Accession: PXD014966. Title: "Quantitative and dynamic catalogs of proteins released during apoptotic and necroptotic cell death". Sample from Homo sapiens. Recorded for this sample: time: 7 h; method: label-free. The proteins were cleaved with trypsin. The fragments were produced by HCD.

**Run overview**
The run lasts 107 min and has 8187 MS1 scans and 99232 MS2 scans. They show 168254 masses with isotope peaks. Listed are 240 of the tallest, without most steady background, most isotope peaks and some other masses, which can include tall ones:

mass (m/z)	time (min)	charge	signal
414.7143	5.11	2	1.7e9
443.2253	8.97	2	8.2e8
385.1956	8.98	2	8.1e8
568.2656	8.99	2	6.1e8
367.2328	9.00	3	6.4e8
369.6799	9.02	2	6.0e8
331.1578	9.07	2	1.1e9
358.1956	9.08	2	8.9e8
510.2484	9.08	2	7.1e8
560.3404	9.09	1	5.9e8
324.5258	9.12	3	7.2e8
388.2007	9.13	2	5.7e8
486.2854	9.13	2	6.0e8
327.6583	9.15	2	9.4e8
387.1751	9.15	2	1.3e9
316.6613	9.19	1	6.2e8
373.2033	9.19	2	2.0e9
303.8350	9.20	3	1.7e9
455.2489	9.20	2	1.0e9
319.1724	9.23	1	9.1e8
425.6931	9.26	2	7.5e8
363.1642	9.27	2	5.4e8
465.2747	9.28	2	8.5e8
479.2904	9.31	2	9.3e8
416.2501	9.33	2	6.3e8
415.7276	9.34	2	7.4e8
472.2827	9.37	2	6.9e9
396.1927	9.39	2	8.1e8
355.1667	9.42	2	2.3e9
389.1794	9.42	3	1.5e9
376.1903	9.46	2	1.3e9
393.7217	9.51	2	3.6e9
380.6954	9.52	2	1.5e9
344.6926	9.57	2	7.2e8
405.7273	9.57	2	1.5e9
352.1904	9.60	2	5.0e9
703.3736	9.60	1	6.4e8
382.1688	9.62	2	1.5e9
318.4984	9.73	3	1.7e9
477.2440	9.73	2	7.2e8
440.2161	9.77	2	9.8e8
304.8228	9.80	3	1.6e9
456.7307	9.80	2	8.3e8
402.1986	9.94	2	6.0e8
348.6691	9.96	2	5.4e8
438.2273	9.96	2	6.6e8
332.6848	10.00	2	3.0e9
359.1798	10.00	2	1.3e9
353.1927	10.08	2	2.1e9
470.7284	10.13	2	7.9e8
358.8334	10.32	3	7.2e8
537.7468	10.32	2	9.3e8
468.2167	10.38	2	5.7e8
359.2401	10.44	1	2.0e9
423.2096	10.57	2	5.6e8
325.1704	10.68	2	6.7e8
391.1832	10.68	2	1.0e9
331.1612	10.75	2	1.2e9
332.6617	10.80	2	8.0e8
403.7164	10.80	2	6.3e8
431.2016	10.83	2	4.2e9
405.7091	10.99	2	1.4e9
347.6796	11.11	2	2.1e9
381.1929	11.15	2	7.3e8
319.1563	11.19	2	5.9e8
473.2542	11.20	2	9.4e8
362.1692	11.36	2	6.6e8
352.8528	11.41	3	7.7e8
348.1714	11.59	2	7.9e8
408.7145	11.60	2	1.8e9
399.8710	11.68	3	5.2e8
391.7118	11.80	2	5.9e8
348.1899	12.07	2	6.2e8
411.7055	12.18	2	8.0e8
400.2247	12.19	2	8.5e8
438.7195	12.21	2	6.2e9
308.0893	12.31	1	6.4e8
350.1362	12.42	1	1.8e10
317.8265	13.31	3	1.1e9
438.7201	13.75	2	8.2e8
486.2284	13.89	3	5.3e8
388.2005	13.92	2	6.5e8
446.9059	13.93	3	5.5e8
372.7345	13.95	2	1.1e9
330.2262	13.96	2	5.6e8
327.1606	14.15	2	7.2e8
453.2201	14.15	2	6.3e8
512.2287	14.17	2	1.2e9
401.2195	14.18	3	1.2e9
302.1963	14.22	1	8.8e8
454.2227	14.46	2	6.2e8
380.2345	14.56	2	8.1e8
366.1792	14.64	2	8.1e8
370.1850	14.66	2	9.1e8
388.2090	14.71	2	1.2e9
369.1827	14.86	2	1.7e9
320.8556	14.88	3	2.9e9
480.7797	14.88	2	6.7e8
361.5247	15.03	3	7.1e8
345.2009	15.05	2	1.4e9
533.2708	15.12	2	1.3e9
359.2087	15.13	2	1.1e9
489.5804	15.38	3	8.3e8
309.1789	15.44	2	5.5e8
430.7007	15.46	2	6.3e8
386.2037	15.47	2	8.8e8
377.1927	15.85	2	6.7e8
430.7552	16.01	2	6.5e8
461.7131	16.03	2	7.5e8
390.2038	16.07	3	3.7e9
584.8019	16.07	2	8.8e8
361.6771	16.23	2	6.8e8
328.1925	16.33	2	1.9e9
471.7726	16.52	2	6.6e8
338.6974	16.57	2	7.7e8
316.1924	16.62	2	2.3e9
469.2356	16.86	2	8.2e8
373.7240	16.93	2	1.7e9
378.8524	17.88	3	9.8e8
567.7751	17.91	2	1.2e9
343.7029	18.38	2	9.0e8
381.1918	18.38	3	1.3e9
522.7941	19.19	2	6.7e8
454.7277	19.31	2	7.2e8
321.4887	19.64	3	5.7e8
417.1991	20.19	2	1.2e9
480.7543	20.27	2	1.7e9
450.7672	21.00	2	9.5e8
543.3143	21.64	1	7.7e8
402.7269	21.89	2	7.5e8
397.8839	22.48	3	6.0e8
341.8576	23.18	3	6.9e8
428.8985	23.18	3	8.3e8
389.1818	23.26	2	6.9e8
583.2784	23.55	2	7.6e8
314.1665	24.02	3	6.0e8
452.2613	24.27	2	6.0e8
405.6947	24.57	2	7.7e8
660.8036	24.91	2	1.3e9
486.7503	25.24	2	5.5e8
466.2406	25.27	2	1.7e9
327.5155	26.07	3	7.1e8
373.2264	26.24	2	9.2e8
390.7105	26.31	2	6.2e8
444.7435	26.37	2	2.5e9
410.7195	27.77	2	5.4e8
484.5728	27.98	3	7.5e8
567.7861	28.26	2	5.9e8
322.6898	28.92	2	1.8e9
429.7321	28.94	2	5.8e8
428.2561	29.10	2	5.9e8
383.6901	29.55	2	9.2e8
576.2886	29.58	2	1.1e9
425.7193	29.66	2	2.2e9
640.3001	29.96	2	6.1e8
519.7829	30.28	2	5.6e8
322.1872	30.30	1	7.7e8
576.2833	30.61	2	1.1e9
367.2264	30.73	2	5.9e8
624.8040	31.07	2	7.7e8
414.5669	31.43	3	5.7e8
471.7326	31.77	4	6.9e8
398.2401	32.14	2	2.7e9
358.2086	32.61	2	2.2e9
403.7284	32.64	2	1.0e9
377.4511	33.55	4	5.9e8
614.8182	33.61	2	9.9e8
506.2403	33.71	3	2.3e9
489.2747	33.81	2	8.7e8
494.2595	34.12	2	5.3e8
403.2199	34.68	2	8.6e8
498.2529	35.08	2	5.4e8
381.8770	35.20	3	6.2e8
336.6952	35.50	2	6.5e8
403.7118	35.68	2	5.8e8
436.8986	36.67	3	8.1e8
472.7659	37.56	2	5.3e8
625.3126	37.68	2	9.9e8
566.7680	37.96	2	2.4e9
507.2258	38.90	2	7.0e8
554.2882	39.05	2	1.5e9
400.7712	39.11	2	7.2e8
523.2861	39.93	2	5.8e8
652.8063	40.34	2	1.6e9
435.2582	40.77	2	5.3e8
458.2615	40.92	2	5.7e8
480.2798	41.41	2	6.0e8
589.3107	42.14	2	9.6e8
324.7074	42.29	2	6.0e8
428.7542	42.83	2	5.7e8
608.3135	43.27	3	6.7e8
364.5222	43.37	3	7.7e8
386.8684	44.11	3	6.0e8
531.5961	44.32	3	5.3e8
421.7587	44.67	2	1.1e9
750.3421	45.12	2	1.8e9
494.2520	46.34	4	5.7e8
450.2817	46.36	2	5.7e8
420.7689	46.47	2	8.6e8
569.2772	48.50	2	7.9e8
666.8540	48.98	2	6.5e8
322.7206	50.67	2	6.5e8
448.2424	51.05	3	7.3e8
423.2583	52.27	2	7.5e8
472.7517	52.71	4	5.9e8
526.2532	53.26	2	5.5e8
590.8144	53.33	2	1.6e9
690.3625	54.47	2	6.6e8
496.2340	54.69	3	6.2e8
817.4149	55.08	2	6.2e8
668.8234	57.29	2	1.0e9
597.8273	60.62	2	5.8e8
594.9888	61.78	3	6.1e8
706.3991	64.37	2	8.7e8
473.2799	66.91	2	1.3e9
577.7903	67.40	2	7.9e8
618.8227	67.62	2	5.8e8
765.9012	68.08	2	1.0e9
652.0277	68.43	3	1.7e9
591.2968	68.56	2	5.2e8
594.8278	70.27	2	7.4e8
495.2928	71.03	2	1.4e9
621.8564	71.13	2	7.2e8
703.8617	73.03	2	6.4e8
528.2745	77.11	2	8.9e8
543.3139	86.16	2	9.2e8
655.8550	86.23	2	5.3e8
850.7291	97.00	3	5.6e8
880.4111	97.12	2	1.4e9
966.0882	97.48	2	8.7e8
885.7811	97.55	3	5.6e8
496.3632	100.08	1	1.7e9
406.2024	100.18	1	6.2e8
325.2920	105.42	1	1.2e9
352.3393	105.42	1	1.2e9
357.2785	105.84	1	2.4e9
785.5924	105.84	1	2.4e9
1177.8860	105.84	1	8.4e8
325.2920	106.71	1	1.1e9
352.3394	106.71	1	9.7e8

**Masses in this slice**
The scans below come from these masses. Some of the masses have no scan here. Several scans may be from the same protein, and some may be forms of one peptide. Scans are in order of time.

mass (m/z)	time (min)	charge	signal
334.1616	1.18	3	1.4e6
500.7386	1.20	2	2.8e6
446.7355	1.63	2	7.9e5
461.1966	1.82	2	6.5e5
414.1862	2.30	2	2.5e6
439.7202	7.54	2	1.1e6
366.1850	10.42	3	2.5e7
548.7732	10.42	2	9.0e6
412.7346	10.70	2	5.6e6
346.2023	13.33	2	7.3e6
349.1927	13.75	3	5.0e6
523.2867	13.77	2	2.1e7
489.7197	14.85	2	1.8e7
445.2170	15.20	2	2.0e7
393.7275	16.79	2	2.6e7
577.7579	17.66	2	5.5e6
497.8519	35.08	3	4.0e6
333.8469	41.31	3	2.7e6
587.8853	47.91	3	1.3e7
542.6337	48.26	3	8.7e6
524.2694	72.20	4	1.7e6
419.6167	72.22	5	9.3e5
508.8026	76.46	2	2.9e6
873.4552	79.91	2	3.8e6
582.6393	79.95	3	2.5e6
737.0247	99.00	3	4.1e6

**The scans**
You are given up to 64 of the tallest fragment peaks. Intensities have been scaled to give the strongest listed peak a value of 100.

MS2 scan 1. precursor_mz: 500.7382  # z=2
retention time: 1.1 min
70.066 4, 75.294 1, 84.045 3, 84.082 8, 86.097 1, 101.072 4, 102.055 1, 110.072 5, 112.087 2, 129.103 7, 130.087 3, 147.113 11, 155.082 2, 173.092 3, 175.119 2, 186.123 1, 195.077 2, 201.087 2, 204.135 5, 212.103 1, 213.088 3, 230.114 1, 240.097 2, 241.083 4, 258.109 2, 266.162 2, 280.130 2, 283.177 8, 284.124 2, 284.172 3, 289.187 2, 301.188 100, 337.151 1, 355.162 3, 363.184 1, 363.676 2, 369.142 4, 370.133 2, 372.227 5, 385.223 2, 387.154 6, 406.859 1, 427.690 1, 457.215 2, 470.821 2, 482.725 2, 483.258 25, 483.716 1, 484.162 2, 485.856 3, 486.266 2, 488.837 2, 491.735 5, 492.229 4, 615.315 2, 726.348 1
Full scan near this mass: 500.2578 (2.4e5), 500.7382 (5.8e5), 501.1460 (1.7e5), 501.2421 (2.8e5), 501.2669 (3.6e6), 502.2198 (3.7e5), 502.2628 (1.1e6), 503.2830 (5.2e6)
Peak annotations: 147.113 [y1], 84.082 [K-NH3 immonium], 129.103 [y1-H2O], 387.154 [int EQE], 491.735 [precursor-H2O 2+], 110.072 [H immonium], 492.229 [precursor-NH3 2+], 369.142 [b3-NH3], 101.072 [a1], 241.083 [b2-NH3], 130.087 [y1-NH3], 84.045 [E-H2O immonium], 284.172 [y2], 363.676 [y6-NH3 2+], 240.097 [b2-H2O], 258.109 [b2], 486.266 [y4], 615.315 [y5], 266.162 [y2-H2O], 385.223 [y3], 726.348 [y6-NH3], 230.114 [a2], 102.055 [E immonium], 427.690 [b7 2+], 363.184 [y6-H2O 2+]
Likeliest peptide: QEQETTHK
Probability correct: 0.99
Protein: Cullin-1 (CUL1, Q13616)

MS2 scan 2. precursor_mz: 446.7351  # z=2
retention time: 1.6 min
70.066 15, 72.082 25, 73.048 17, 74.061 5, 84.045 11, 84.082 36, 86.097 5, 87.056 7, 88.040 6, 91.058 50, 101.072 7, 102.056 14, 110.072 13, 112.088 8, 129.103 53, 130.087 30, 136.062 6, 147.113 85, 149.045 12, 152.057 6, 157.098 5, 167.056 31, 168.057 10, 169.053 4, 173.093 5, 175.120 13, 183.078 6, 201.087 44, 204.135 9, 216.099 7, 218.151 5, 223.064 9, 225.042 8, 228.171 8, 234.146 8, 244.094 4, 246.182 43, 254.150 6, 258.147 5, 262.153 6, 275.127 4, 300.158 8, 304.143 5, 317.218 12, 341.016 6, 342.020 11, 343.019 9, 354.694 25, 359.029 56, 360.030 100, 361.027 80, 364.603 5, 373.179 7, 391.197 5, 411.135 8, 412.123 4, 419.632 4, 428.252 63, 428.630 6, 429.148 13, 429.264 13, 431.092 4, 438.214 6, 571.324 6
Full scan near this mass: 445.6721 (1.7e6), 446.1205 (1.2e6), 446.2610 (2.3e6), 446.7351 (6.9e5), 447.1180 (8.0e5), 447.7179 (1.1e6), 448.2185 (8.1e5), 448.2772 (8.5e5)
Peak annotations: 147.113 [y1], 129.103 [y1-H2O], 246.182 [y2], 84.082 [K-NH3 immonium], 130.087 [y1-NH3], 72.082 [V immonium], 354.694 [y6 2+], 70.066 [P immonium], 110.072 [H immonium], 228.171 [y2-H2O], 571.324 [y5], 438.214 [precursor-NH3 2+], 157.098 [a2], 304.143 [b3-H2O], 74.061 [T immonium]
Likeliest peptide: SPHHSTVK
Probability correct: 0.98
Protein: Smad nuclear-interacting protein 1 (SNIP1, Q8TAD8)

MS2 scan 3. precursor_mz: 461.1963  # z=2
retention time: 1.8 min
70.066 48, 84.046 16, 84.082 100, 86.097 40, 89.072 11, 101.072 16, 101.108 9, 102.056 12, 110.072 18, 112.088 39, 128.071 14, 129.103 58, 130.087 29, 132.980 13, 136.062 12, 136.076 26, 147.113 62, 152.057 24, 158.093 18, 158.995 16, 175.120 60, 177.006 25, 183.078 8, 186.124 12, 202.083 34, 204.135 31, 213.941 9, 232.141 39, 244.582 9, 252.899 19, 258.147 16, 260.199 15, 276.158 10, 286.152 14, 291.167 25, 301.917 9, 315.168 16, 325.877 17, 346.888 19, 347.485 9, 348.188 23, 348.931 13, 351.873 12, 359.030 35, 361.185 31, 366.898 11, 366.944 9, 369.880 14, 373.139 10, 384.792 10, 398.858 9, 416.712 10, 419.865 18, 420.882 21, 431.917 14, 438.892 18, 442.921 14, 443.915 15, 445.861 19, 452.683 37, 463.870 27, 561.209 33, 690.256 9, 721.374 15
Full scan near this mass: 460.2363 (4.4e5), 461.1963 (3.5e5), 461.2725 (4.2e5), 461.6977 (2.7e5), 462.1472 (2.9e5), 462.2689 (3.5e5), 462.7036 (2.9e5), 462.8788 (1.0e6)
Peak annotations: 175.120 [y1], 232.141 [y2], 112.088 [R-NH3 immonium], 452.683 [precursor-NH3 2+], 561.209 [b4], 361.185 [y3], 158.093 [y1-NH3], 84.046 [E-H2O immonium], 286.152 [b2], 102.056 [E immonium], 690.256 [b5]
Likeliest peptide: REC[+57.0215]DEGR
Probability correct: 0.95
Protein: Cullin-1 (CUL1, Q13616)

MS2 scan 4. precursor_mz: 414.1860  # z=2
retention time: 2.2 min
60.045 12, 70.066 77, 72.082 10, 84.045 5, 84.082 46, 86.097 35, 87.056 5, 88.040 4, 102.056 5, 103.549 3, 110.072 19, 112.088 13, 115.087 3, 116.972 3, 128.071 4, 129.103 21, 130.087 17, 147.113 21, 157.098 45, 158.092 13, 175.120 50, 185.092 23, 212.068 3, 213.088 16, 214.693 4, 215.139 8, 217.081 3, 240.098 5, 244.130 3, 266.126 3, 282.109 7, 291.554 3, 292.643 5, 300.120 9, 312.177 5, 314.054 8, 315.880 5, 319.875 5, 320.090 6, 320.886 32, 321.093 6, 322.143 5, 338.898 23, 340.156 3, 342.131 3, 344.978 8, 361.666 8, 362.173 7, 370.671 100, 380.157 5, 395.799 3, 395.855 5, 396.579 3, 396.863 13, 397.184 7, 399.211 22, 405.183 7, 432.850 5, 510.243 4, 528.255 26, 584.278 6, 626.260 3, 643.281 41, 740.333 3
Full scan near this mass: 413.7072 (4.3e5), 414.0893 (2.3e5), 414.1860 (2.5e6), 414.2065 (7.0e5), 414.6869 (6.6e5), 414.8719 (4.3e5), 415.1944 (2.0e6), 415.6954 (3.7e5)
Peak annotations: 370.671 [y6 2+], 70.066 [P immonium], 175.120 [y1], 157.098 [a2], 643.281 [y5], 528.255 [y4], 185.092 [b2], 399.211 [y3], 110.072 [H immonium], 213.088 [int PD], 112.088 [R-NH3 immonium], 158.092 [y1-NH3], 60.045 [a1], 300.120 [b3], 361.666 [y6-H2O 2+], 282.109 [b3-H2O], 405.183 [precursor-H2O 2+], 322.143 [y5 2+], 84.045 [E-H2O immonium], 102.056 [E immonium], 312.177 [y2], 510.243 [y4-H2O], 88.040 [D immonium], 342.131 [int PDE], 740.333 [y6], 217.081 [int ES], 626.260 [y5-NH3]
Likeliest peptide: SPDESHR
Probability correct: 0.99
Protein: Periodic tryptophan protein 1 homolog (PWP1, Q13610)

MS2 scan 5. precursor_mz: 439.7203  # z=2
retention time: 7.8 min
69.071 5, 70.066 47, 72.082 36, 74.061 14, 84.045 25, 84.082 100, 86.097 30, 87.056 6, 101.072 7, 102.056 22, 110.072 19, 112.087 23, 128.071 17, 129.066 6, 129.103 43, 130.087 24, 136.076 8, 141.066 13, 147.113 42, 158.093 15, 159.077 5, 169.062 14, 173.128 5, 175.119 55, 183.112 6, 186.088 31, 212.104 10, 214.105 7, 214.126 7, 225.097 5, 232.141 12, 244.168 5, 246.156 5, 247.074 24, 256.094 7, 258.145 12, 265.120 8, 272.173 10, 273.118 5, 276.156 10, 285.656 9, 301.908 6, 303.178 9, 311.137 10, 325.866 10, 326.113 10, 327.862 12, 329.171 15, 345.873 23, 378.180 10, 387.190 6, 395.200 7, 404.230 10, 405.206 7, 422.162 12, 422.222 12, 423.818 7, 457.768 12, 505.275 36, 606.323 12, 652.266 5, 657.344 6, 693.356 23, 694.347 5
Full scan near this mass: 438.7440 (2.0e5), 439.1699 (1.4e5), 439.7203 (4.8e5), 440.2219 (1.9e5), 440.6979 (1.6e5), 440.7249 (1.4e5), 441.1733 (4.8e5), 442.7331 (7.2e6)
Peak annotations: 175.119 [y1], 505.275 [y5], 186.088 [b2], 112.087 [R-NH3 immonium], 693.356 [y7], 158.093 [a2], 169.062 [b2-NH3], 74.061 [T immonium], 606.323 [y6], 232.141 [y2], 404.230 [y4], 303.178 [y3], 395.200 [y8-H2O 2+], 256.094 [b3-NH3], 87.056 [N immonium], 273.118 [b3]
Likeliest peptide: ANSTTTAGR
Probability correct: 0.99
Protein: Bromodomain-containing protein 3 (BRD3, Q15059)

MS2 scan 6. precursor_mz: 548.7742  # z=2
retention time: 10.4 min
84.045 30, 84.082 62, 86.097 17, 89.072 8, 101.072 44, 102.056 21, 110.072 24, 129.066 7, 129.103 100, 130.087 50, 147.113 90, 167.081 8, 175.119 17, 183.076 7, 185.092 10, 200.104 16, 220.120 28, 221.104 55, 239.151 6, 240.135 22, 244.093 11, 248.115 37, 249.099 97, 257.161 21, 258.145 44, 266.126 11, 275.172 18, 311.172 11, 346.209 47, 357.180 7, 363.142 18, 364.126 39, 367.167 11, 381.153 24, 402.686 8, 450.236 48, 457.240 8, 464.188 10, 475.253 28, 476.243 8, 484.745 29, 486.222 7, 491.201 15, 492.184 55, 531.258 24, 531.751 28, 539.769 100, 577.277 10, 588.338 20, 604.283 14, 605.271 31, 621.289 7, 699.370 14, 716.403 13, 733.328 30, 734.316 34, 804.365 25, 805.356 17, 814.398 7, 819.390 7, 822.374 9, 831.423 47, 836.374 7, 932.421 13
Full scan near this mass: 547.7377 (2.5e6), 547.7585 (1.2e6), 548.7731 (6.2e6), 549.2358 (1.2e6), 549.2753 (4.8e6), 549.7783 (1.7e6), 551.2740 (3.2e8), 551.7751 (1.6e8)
Peak annotations: 129.103 [y1-H2O], 539.769 [precursor-H2O 2+], 249.099 [b2-NH3], 147.113 [y1], 84.082 [K-NH3 immonium], 492.184 [b4-NH3], 130.087 [y1-NH3], 346.209 [y3], 831.423 [y7], 101.072 [a1], 258.145 [y2-NH3], 364.126 [b3-NH3], 248.115 [b2-H2O], 734.316 [b6-NH3], 605.271 [b5-NH3], 733.328 [b6-H2O], 84.045 [E-H2O immonium], 484.745 [y8 2+], 475.253 [y4], 804.365 [b7-H2O], 110.072 [H immonium], 381.153 [b3], 102.056 [E immonium], 257.161 [y2-H2O], 588.338 [y5], 275.172 [y2], 363.142 [b3-H2O], 805.356 [b7-NH3], 86.097 [L/I immonium], 200.104 [int AQ], 491.201 [b4-H2O], 604.283 [b5-H2O], 699.370 [y6-NH3], 716.403 [y6], 932.421 [b8-H2O], 367.167 [b6-H2O 2+], 266.126 [b2], 244.093 [int DQ], 822.374 [b7], 457.240 [y4-H2O], 402.686 [b7-H2O 2+], 814.398 [y7-NH3], 486.222 [int DQLE], 357.180 [int DQL]
Likeliest peptide: QHDQLEAQK
Probability correct: 0.99
Protein: Nucleobindin-2 (NUCB2, P80303)

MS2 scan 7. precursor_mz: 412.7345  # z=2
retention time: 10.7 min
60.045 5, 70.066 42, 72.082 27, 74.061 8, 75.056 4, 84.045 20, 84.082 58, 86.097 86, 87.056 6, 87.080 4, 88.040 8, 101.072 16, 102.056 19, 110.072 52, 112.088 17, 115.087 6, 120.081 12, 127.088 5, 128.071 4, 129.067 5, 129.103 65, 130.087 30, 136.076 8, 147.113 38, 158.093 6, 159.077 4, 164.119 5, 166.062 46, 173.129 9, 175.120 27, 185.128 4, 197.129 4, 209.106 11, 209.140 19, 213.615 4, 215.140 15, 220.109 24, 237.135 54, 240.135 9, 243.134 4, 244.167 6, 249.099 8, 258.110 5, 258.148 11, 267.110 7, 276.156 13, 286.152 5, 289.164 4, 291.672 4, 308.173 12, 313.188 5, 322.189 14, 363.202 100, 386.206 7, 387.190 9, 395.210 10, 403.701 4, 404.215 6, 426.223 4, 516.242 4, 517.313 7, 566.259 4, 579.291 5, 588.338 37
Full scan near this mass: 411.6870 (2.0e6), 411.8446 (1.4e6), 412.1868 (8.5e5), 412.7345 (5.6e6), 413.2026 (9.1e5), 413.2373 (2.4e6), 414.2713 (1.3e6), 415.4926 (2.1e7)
Peak annotations: 363.202 [y6 2+], 86.097 [L/I immonium], 129.103 [y1-H2O], 84.082 [K-NH3 immonium], 237.135 [b2], 110.072 [H immonium], 147.113 [y1], 588.338 [y5], 130.087 [y1-NH3], 72.082 [V immonium], 84.045 [E-H2O immonium], 102.056 [E immonium], 209.140 [a2], 101.072 [Q immonium], 322.189 [int HAL], 276.156 [y2], 308.173 [b3], 258.148 [y2-H2O], 209.106 [int HA], 387.190 [y3-NH3], 386.206 [y3-H2O], 404.215 [y3], 258.110 [int QE], 313.188 [int ALQ], 185.128 [int AL]
Likeliest peptide: VHALQEK
Probability correct: 0.99
Protein: Vacuolar protein sorting-associated protein 11 homolog (VPS11, Q9H270)

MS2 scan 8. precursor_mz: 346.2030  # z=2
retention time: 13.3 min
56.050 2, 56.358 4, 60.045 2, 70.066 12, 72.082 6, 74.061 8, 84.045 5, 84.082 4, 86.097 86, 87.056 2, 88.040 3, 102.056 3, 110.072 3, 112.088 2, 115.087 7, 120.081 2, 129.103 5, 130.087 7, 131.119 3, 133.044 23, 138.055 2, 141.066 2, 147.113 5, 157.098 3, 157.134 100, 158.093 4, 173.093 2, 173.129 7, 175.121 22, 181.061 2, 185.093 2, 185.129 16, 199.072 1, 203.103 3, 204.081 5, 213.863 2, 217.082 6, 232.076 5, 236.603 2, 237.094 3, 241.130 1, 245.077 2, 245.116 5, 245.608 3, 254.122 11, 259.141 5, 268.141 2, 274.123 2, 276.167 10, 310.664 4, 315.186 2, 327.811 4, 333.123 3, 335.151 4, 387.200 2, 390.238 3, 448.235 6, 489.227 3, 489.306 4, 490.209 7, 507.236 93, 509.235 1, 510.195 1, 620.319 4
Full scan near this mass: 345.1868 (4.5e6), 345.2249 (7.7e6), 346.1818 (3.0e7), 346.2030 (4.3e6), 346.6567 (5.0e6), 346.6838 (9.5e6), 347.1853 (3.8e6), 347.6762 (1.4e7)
Peak annotations: 74.061 [a1], 130.087 [y1-NH3], 72.082 [V immonium], 129.103 [y1-H2O], 147.113 [y1], 489.306 [y5], 84.082 [K-NH3 immonium], 390.238 [y4], 203.103 [b2], 185.093 [b2-H2O], 60.045 [S immonium]
Likeliest peptide: TTVGSVK
Probability correct: 0.90
Protein: AP-1 complex subunit mu-1 (AP1M1, Q9BXS5)

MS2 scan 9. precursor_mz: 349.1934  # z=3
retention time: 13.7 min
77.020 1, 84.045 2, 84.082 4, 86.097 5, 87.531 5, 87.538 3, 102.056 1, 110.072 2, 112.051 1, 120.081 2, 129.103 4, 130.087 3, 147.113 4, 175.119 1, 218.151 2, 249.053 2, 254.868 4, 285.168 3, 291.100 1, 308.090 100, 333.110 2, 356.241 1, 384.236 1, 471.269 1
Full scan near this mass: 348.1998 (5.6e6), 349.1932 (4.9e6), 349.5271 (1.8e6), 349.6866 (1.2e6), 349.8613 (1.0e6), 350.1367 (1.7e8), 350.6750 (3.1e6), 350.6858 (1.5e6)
Peak annotations: 84.082 [K-NH3 immonium], 129.103 [y1-H2O], 147.113 [y1], 285.168 [b2], 130.087 [y1-NH3], 218.151 [y2], 84.045 [E-H2O immonium], 384.236 [b3], 471.269 [b4], 102.056 [E immonium], 356.241 [a3]
Likeliest peptide: RQVSVEEAK
Probability correct: 0.90
Protein: Ras-related protein Ral-A (RALA, P11233)

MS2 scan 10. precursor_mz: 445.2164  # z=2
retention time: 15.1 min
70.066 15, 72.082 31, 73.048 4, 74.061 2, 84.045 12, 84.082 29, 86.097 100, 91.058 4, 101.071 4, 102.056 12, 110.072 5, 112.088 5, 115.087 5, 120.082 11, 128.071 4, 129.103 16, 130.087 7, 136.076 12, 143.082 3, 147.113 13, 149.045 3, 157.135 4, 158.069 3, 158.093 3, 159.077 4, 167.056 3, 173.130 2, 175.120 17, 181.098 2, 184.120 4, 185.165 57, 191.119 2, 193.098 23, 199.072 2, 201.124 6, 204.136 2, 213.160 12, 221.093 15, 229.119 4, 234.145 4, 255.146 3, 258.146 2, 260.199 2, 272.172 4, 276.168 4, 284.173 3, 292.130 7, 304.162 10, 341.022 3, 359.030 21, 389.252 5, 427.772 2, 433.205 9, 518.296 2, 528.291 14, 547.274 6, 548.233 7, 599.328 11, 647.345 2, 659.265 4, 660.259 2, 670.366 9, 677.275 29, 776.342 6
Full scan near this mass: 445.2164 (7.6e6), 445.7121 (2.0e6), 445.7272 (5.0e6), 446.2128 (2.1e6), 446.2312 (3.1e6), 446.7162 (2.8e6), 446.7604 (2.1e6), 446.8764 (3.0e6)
Peak annotations: 86.097 [L/I immonium], 185.165 [a2], 72.082 [V immonium], 677.275 [y5], 175.120 [y1], 213.160 [b2], 102.056 [E immonium], 84.045 [E-H2O immonium], 304.162 [y2], 433.205 [y3], 548.233 [y4], 201.124 [int VE-CO], 776.342 [y6], 112.088 [R-NH3 immonium], 659.265 [y5-H2O], 229.119 [int VE], 158.093 [y1-NH3]
Likeliest peptide: LVEDEER
Probability correct: 0.99
Protein: Cytoplasmic dynein 1 heavy chain 1 (DYNC1H1, Q14204)

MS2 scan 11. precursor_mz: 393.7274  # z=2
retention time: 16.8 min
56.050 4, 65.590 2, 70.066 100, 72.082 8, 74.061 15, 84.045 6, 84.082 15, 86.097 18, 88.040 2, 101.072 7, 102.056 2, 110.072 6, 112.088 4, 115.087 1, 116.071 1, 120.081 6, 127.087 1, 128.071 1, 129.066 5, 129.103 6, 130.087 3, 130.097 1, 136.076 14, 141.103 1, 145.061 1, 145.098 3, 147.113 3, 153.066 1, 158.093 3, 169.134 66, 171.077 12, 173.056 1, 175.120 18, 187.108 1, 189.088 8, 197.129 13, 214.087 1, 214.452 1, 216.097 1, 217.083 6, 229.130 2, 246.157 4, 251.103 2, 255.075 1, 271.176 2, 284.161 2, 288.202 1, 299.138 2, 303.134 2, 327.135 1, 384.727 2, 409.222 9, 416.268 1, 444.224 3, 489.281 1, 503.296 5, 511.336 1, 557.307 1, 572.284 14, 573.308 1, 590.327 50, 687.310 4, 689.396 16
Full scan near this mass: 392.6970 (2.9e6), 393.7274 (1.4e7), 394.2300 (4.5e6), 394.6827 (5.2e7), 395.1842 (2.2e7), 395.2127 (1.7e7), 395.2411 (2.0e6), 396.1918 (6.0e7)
Peak annotations: 70.066 [P immonium], 169.134 [a2], 590.327 [y5], 175.120 [y1], 86.097 [L/I immonium], 689.396 [y6], 197.129 [b2], 72.082 [V immonium], 101.072 [Q immonium], 84.045 [Q-NH3 immonium], 503.296 [y4], 112.088 [R-NH3 immonium], 158.093 [y1-NH3], 271.176 [y2-NH3], 284.161 [b3], 384.727 [precursor-H2O 2+], 187.108 [int VS], 216.097 [int SQ], 288.202 [y2]
Likeliest peptide: PVSSQLR
Probability correct: 0.99
Protein: Cytoplasmic dynein 1 heavy chain 1 (DYNC1H1, Q14204)

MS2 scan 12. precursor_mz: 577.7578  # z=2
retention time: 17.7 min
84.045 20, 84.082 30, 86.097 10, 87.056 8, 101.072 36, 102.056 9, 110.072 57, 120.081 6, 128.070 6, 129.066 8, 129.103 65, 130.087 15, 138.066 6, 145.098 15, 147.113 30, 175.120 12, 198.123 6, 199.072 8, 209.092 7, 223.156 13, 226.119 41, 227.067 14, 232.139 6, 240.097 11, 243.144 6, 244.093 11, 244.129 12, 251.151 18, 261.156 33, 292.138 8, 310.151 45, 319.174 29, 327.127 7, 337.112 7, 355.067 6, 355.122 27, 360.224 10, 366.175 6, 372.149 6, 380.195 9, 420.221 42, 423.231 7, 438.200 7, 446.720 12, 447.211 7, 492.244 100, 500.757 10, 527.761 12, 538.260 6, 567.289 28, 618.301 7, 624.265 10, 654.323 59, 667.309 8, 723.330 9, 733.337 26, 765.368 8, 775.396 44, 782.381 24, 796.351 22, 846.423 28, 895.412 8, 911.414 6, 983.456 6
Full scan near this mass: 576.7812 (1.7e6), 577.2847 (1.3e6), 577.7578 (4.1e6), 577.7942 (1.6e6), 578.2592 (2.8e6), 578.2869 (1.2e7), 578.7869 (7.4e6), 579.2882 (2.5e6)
Peak annotations: 654.323 [y6], 420.221 [y4], 101.072 [Q immonium], 319.174 [y3], 567.289 [y5], 355.122 [b3-H2O], 782.381 [y7], 84.045 [E-H2O immonium], 227.067 [b2-H2O], 446.720 [y8-H2O 2+], 175.120 [y1], 102.056 [a1], 447.211 [y8-NH3 2+], 120.081 [F immonium]
Likeliest peptide: EDQQSFTGSR
Probability correct: 0.99
Protein: Linker for activation of T-cells family member 2 (LAT2, Q9GZY6)
Probable co-eluting peptide: TAHLDEEVNK (2+), giving 147.113 [y1], 261.156 [y2], 310.151 [b3], 360.224 [y3], 538.260 [b5], 667.309 [b6], 733.337 [y6], 796.351 [b7], 846.423 [y7], 895.412 [b8]

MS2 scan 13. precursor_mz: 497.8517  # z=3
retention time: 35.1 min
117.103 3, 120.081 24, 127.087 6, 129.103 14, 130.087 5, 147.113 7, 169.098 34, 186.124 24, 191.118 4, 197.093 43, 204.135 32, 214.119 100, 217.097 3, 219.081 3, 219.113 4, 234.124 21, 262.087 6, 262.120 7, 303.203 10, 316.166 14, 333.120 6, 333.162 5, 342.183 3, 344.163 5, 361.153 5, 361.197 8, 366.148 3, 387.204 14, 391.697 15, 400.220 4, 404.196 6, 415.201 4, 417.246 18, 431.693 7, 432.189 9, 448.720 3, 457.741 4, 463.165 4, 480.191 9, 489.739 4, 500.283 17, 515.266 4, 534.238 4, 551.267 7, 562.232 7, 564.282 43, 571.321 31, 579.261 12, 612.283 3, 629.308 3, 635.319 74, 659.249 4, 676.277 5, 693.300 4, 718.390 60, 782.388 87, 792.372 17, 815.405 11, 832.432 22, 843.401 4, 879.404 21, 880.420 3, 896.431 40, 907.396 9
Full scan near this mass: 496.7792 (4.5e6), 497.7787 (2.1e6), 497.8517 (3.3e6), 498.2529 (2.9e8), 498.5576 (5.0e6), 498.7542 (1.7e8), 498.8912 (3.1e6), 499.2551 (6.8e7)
Peak annotations: none
Likeliest peptide: no peptide assigned
Seems to contain ions of: VNFAM[+15.9949]NVGK (2+), giving 147.113 [y1], 204.135 [y2], 214.119 [b2], 303.203 [y3], 417.246 [y4], 564.282 [y5], 579.261 [b5], 635.319 [y6], 693.300 [b6], 782.388 [y7], 792.372 [b7], 896.431 [y8]

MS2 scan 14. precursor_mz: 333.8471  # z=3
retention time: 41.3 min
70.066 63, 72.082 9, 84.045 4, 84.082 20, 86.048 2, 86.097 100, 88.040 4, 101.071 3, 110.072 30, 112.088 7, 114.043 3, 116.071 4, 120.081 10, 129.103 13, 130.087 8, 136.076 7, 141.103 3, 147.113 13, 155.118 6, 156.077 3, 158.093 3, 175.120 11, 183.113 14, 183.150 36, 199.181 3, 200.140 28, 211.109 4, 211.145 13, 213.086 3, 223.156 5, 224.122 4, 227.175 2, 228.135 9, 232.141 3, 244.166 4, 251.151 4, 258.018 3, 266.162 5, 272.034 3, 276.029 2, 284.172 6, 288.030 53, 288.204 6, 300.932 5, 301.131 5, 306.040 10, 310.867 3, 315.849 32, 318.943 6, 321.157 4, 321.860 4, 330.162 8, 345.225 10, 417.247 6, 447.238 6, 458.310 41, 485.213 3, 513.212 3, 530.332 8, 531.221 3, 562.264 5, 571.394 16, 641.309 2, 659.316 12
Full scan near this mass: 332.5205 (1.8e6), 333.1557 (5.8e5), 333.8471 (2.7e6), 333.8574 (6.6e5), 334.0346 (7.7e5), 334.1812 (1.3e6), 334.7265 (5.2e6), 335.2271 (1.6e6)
Peak annotations: 86.097 [L/I immonium], 70.066 [P immonium], 183.150 [int LP-CO], 110.072 [H immonium], 200.140 [a2], 84.082 [K-NH3 immonium], 147.113 [y1], 129.103 [y1-H2O], 211.145 [int LP], 659.316 [y5], 228.135 [b2], 130.087 [y1-NH3], 330.162 [y5 2+], 136.076 [Y immonium], 284.172 [y2], 447.238 [y3], 301.131 [int YH], 562.264 [y4], 266.162 [y2-H2O], 88.040 [D immonium], 321.157 [y5-H2O 2+], 211.109 [b2-NH3], 224.122 [y3 2+], 513.212 [int PDYH], 213.086 [int PD], 641.309 [y5-H2O]
Likeliest peptide: LNLPDYHK
Probability correct: 0.99
Protein: Bromodomain-containing protein 3 (BRD3, Q15059)

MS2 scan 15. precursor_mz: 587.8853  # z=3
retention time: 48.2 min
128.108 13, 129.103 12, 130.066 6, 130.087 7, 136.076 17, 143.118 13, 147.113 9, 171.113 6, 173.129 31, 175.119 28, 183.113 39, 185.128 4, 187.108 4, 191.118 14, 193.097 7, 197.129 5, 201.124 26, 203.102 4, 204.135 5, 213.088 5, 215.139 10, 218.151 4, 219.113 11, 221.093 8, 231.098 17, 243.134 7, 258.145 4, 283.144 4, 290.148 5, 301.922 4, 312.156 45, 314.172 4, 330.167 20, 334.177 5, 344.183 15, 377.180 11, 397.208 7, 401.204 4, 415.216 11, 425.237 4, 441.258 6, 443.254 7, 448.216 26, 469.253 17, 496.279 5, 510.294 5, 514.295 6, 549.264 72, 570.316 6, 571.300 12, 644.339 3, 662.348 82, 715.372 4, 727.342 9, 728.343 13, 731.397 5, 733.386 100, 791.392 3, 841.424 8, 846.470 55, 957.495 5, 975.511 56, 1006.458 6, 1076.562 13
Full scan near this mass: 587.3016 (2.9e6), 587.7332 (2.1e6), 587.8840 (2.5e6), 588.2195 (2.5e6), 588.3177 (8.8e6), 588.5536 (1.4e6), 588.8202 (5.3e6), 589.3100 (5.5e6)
Peak annotations: none
Likeliest peptide: no confident match
Seems to contain ions of: VTELALTASDR (2+), giving 175.119 [y1], 201.124 [b2], 290.148 [y2], 330.167 [b3], 377.180 [y3], 448.216 [y4], 549.264 [y5], 662.348 [y6], 733.386 [y7], 846.470 [y8], 975.511 [y9], 1076.562 [y10]

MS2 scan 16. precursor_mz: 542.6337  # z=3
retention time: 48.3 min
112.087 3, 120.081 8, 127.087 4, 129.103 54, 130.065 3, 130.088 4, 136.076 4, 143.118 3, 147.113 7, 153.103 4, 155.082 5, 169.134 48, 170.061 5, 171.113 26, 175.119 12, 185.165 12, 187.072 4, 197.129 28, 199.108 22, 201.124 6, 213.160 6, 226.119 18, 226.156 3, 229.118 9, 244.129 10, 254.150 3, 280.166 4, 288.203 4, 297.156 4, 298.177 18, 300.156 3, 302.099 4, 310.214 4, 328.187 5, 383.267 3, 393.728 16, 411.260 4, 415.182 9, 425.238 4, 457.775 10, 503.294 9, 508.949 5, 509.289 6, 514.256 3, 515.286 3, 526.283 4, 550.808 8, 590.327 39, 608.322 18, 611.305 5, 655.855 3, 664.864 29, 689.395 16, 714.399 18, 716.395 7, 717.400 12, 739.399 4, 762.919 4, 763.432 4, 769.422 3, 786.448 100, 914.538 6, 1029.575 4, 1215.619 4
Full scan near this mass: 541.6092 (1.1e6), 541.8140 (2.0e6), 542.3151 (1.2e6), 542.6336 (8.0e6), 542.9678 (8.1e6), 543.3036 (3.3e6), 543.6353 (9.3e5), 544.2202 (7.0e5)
Relative to scan 11, this peptide measures about 839.44 Da heavier. The peaks in common include that scan's y1, y2, y4, y5 and y6.
Peak annotations: 786.448 [y7], 169.134 [int PV-CO], 590.327 [y5], 664.864 [y12 2+], 197.129 [int PV], 171.113 [a2], 199.108 [b2], 608.322 [y11 2+], 714.399 [y13 2+], 298.177 [b3], 689.395 [y6], 393.728 [y7 2+], 175.119 [y1], 185.165 [int VI-CO], 244.129 [int DK], 457.775 [y8 2+], 229.118 [int ID], 503.294 [y4], 415.182 [int IDAD], 550.808 [y10 2+], 914.538 [y8], 509.289 [y14 3+ M+1], 201.124 [int ID-CO], 213.160 [int VI], 328.187 [int VID], 508.949 [y14 3+], 611.305 [int PVIDAD], 302.099 [int DAD], 526.283 [b5], 425.238 [int PVID], 310.214 [int PVI], 280.166 [b3-H2O], 1029.575 [y9], 288.203 [y2], 762.919 [y14 2+], 411.260 [b4], 187.072 [int DA], 300.156 [int IDA], 515.286 [y9 2+], 655.855 [y12-H2O 2+], 383.267 [a4], 112.087 [R-NH3 immonium], 769.422 [y7-NH3], 226.156 [int KP]
Likeliest peptide: TPVIDADKPVSSQLR
Probability correct: 0.99
Protein: Cytoplasmic dynein 1 heavy chain 1 (DYNC1H1, Q14204)

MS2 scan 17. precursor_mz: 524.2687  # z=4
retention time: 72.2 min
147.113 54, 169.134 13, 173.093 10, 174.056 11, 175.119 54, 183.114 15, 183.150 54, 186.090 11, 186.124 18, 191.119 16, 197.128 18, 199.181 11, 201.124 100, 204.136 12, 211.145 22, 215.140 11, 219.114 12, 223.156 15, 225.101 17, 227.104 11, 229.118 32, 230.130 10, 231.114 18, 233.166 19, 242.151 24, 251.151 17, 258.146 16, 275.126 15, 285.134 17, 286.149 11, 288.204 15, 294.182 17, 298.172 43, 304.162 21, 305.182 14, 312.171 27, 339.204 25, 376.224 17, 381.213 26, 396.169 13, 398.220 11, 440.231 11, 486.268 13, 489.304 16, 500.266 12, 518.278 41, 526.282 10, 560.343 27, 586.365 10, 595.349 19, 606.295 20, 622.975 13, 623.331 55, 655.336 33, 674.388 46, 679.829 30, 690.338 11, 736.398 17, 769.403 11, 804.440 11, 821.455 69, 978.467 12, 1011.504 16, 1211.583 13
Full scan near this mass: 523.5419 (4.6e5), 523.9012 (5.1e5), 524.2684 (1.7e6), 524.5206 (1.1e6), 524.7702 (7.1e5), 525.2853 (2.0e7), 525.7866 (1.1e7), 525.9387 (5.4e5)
Peak annotations: 623.331 [b5], 147.113 [y1], 183.150 [a2], 518.278 [y4], 655.336 [y5], 679.829 [y11 2+], 312.171 [b5 2+], 381.213 [y3], 339.204 [b3], 211.145 [b2], 606.295 [y10 2+], 294.182 [y2], 1011.504 [y8], 486.268 [b4], 1211.583 [y10], 500.266 [y4-H2O], 219.114 [y5 3+], 440.231 [y7-NH3 2+], 398.220 [int FHI], 526.282 [int LQFH]
Likeliest peptide: PLQFHIFAEDQLHHSFK
Probability correct: 0.99
Protein: Glucoside xylosyltransferase 1 (GXYLT1, Q4G148)

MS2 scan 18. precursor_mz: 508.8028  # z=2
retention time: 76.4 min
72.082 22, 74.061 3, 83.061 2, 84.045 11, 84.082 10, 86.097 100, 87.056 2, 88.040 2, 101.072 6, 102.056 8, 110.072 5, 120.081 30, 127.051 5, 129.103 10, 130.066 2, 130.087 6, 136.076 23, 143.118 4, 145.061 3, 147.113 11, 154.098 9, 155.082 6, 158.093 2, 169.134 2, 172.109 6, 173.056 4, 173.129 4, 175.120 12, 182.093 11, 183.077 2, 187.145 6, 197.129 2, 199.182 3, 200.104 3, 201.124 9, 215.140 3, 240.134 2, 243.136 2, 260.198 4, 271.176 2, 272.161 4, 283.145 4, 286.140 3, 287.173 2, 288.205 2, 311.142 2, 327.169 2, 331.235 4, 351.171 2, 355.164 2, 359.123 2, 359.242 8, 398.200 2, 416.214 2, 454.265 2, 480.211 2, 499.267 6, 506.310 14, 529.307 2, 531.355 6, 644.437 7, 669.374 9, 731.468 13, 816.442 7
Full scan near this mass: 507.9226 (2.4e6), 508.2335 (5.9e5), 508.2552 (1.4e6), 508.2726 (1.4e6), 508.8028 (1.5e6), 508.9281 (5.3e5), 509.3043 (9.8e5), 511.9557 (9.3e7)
Peak annotations: 86.097 [L/I immonium], 731.468 [y7], 147.113 [y1], 129.103 [y1-H2O], 84.082 [K-NH3 immonium], 644.437 [y6], 531.355 [y5], 130.087 [y1-NH3], 331.235 [y3], 173.056 [b2], 260.198 [y2], 272.161 [int SLA], 286.140 [b3], 145.061 [a2], 355.164 [b4-H2O], 88.040 [D immonium]
Likeliest peptide: GDLSLSLALK
Probability correct: 0.99
Protein: Linker for activation of T-cells family member 2 (LAT2, Q9GZY6)

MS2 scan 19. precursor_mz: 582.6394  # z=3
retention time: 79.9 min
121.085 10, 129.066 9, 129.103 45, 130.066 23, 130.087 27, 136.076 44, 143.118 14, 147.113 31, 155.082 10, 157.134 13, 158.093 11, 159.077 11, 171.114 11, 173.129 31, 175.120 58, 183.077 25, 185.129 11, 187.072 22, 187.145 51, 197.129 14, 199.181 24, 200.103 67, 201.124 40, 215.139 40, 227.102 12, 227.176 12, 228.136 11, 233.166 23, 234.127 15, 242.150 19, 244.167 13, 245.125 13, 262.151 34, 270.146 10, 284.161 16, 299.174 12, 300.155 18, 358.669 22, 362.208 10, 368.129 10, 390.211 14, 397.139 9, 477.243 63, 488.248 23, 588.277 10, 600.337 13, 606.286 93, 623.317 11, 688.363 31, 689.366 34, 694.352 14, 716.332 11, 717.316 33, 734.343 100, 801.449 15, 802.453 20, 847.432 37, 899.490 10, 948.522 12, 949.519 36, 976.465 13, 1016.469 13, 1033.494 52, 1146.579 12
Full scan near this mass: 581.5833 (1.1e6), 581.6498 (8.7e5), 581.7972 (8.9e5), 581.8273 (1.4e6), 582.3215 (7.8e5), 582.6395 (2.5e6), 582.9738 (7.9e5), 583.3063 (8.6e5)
Peak annotations: 734.343 [y6], 606.286 [y5], 200.103 [b2], 477.243 [y4], 175.120 [y1], 1033.494 [y9], 201.124 [int VT], 847.432 [y7], 262.151 [y2], 717.316 [y6-NH3], 173.129 [int VT-CO], 183.077 [b2-NH3], 199.181 [int LL-CO], 358.669 [y6-H2O 2+], 187.072 [int GE], 242.150 [int LQ], 300.155 [int LGE], 143.118 [int LG-CO], 390.211 [y3], 600.337 [b6], 245.125 [y2-NH3], 976.465 [y8], 1016.469 [y9-NH3], 227.176 [int LL], 1146.579 [y10], 299.174 [b3], 171.114 [int LG], 228.136 [int QV], 716.332 [y6-H2O], 159.077 [int GE-CO], 158.093 [y1-NH3], 899.490 [b9], 588.277 [y5-H2O]
Likeliest peptide: AQVTSLLGELQESQSR
Probability correct: 0.99
Protein: NF-kappa-B essential modulator (IKBKG, Q9Y6K9)

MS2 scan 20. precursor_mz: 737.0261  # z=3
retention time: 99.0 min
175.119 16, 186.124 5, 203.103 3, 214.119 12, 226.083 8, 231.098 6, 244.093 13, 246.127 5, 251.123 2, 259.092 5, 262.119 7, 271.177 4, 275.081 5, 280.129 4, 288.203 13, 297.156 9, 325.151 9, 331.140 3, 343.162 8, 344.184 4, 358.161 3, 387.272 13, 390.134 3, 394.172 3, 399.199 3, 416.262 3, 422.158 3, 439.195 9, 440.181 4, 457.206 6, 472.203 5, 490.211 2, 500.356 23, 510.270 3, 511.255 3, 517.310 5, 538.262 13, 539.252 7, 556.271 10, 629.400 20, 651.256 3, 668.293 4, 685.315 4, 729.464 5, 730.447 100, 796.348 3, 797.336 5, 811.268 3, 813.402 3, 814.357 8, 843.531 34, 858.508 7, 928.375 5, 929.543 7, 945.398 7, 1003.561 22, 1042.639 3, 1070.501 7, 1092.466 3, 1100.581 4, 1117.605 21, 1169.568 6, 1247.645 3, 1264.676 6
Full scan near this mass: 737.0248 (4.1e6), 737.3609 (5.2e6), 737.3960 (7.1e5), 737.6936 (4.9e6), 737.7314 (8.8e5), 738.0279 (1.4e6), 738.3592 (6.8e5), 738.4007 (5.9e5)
Peak annotations: 730.447 [y6], 843.531 [y7], 500.356 [y4], 1003.561 [y8], 1117.605 [y9], 629.400 [y5], 175.119 [y1], 387.272 [y3], 244.093 [b2], 538.262 [b5-H2O], 288.203 [y2], 214.119 [int NV], 556.271 [b5], 439.195 [b4-H2O], 325.151 [b3-H2O], 226.083 [b2-H2O], 814.357 [b7], 343.162 [b3], 539.252 [b5-NH3], 945.398 [b8], 262.119 [int FN], 457.206 [b4], 1264.676 [y10], 231.098 [int TE], 275.081 [int NC[+57.0215]], 797.336 [b7-NH3], 928.375 [b8-NH3], 472.203 [int NVEE], 186.124 [int NV-CO], 259.092 [int EE], 1100.581 [y9-NH3], 271.177 [y2-NH3], 685.315 [b6], 440.181 [b4-NH3], 668.293 [b6-NH3], 344.184 [int ITE], 796.348 [b7-H2O], 1092.466 [b9], 1247.645 [y10-NH3], 390.134 [int EEM], 203.103 [int TE-CO], 358.161 [int VEE]
Likeliest peptide: ENVNVEEMFNC[+57.0215]ITELVLR
Probability correct: 0.99
Protein: Ras-related protein Rab-35 (RAB35, Q15286)

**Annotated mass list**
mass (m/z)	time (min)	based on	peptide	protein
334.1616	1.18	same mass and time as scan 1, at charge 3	QEQETTHK	CUL1
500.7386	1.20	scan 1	QEQETTHK	CUL1
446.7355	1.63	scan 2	SPHHSTVK	SNIP1
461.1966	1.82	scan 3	REC[+57.0215]DEGR	CUL1
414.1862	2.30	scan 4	SPDESHR	PWP1
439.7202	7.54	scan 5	ANSTTTAGR	BRD3
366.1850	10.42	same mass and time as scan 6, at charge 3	QHDQLEAQK	NUCB2
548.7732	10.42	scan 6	QHDQLEAQK	NUCB2
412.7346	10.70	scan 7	VHALQEK	VPS11
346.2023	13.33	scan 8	TTVGSVK	AP1M1
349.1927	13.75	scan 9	RQVSVEEAK	RALA
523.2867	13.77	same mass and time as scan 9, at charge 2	RQVSVEEAK	RALA
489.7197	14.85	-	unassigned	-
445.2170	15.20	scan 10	LVEDEER	DYNC1H1
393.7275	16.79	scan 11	PVSSQLR	DYNC1H1
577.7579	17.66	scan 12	EDQQSFTGSR	LAT2
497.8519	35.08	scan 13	unassigned	-
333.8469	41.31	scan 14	LNLPDYHK	BRD3
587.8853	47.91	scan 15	unassigned	-
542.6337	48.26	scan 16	TPVIDADKPVSSQLR	DYNC1H1
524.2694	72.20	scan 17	PLQFHIFAEDQLHHSFK	GXYLT1
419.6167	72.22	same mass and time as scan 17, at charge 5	PLQFHIFAEDQLHHSFK	GXYLT1
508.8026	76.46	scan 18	GDLSLSLALK	LAT2
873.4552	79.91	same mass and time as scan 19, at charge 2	AQVTSLLGELQESQSR	IKBKG
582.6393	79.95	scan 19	AQVTSLLGELQESQSR	IKBKG
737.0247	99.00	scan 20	ENVNVEEMFNC[+57.0215]ITELVLR	RAB35

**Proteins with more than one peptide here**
- Scans 1 and 3: 2 peptides of Cullin-1 (CUL1, Q13616). These scans cover residues 147-153 and 694-701 of its 776 residues.
- Scans 5 and 14: 2 peptides of Bromodomain-containing protein 3 (BRD3, Q15059). These scans cover residues 68-75 and 540-548 of its 726 residues.
- Scans 10, 11 and 16: 3 peptides of Cytoplasmic dynein 1 heavy chain 1 (DYNC1H1, Q14204). These scans cover residues 122-136 and 2837-2843 of its 4646 residues.
- Scans 12 and 18: 2 peptides of Linker for activation of T-cells family member 2 (LAT2, Q9GZY6). These scans cover residues 47-56 and 162-171 of its 243 residues.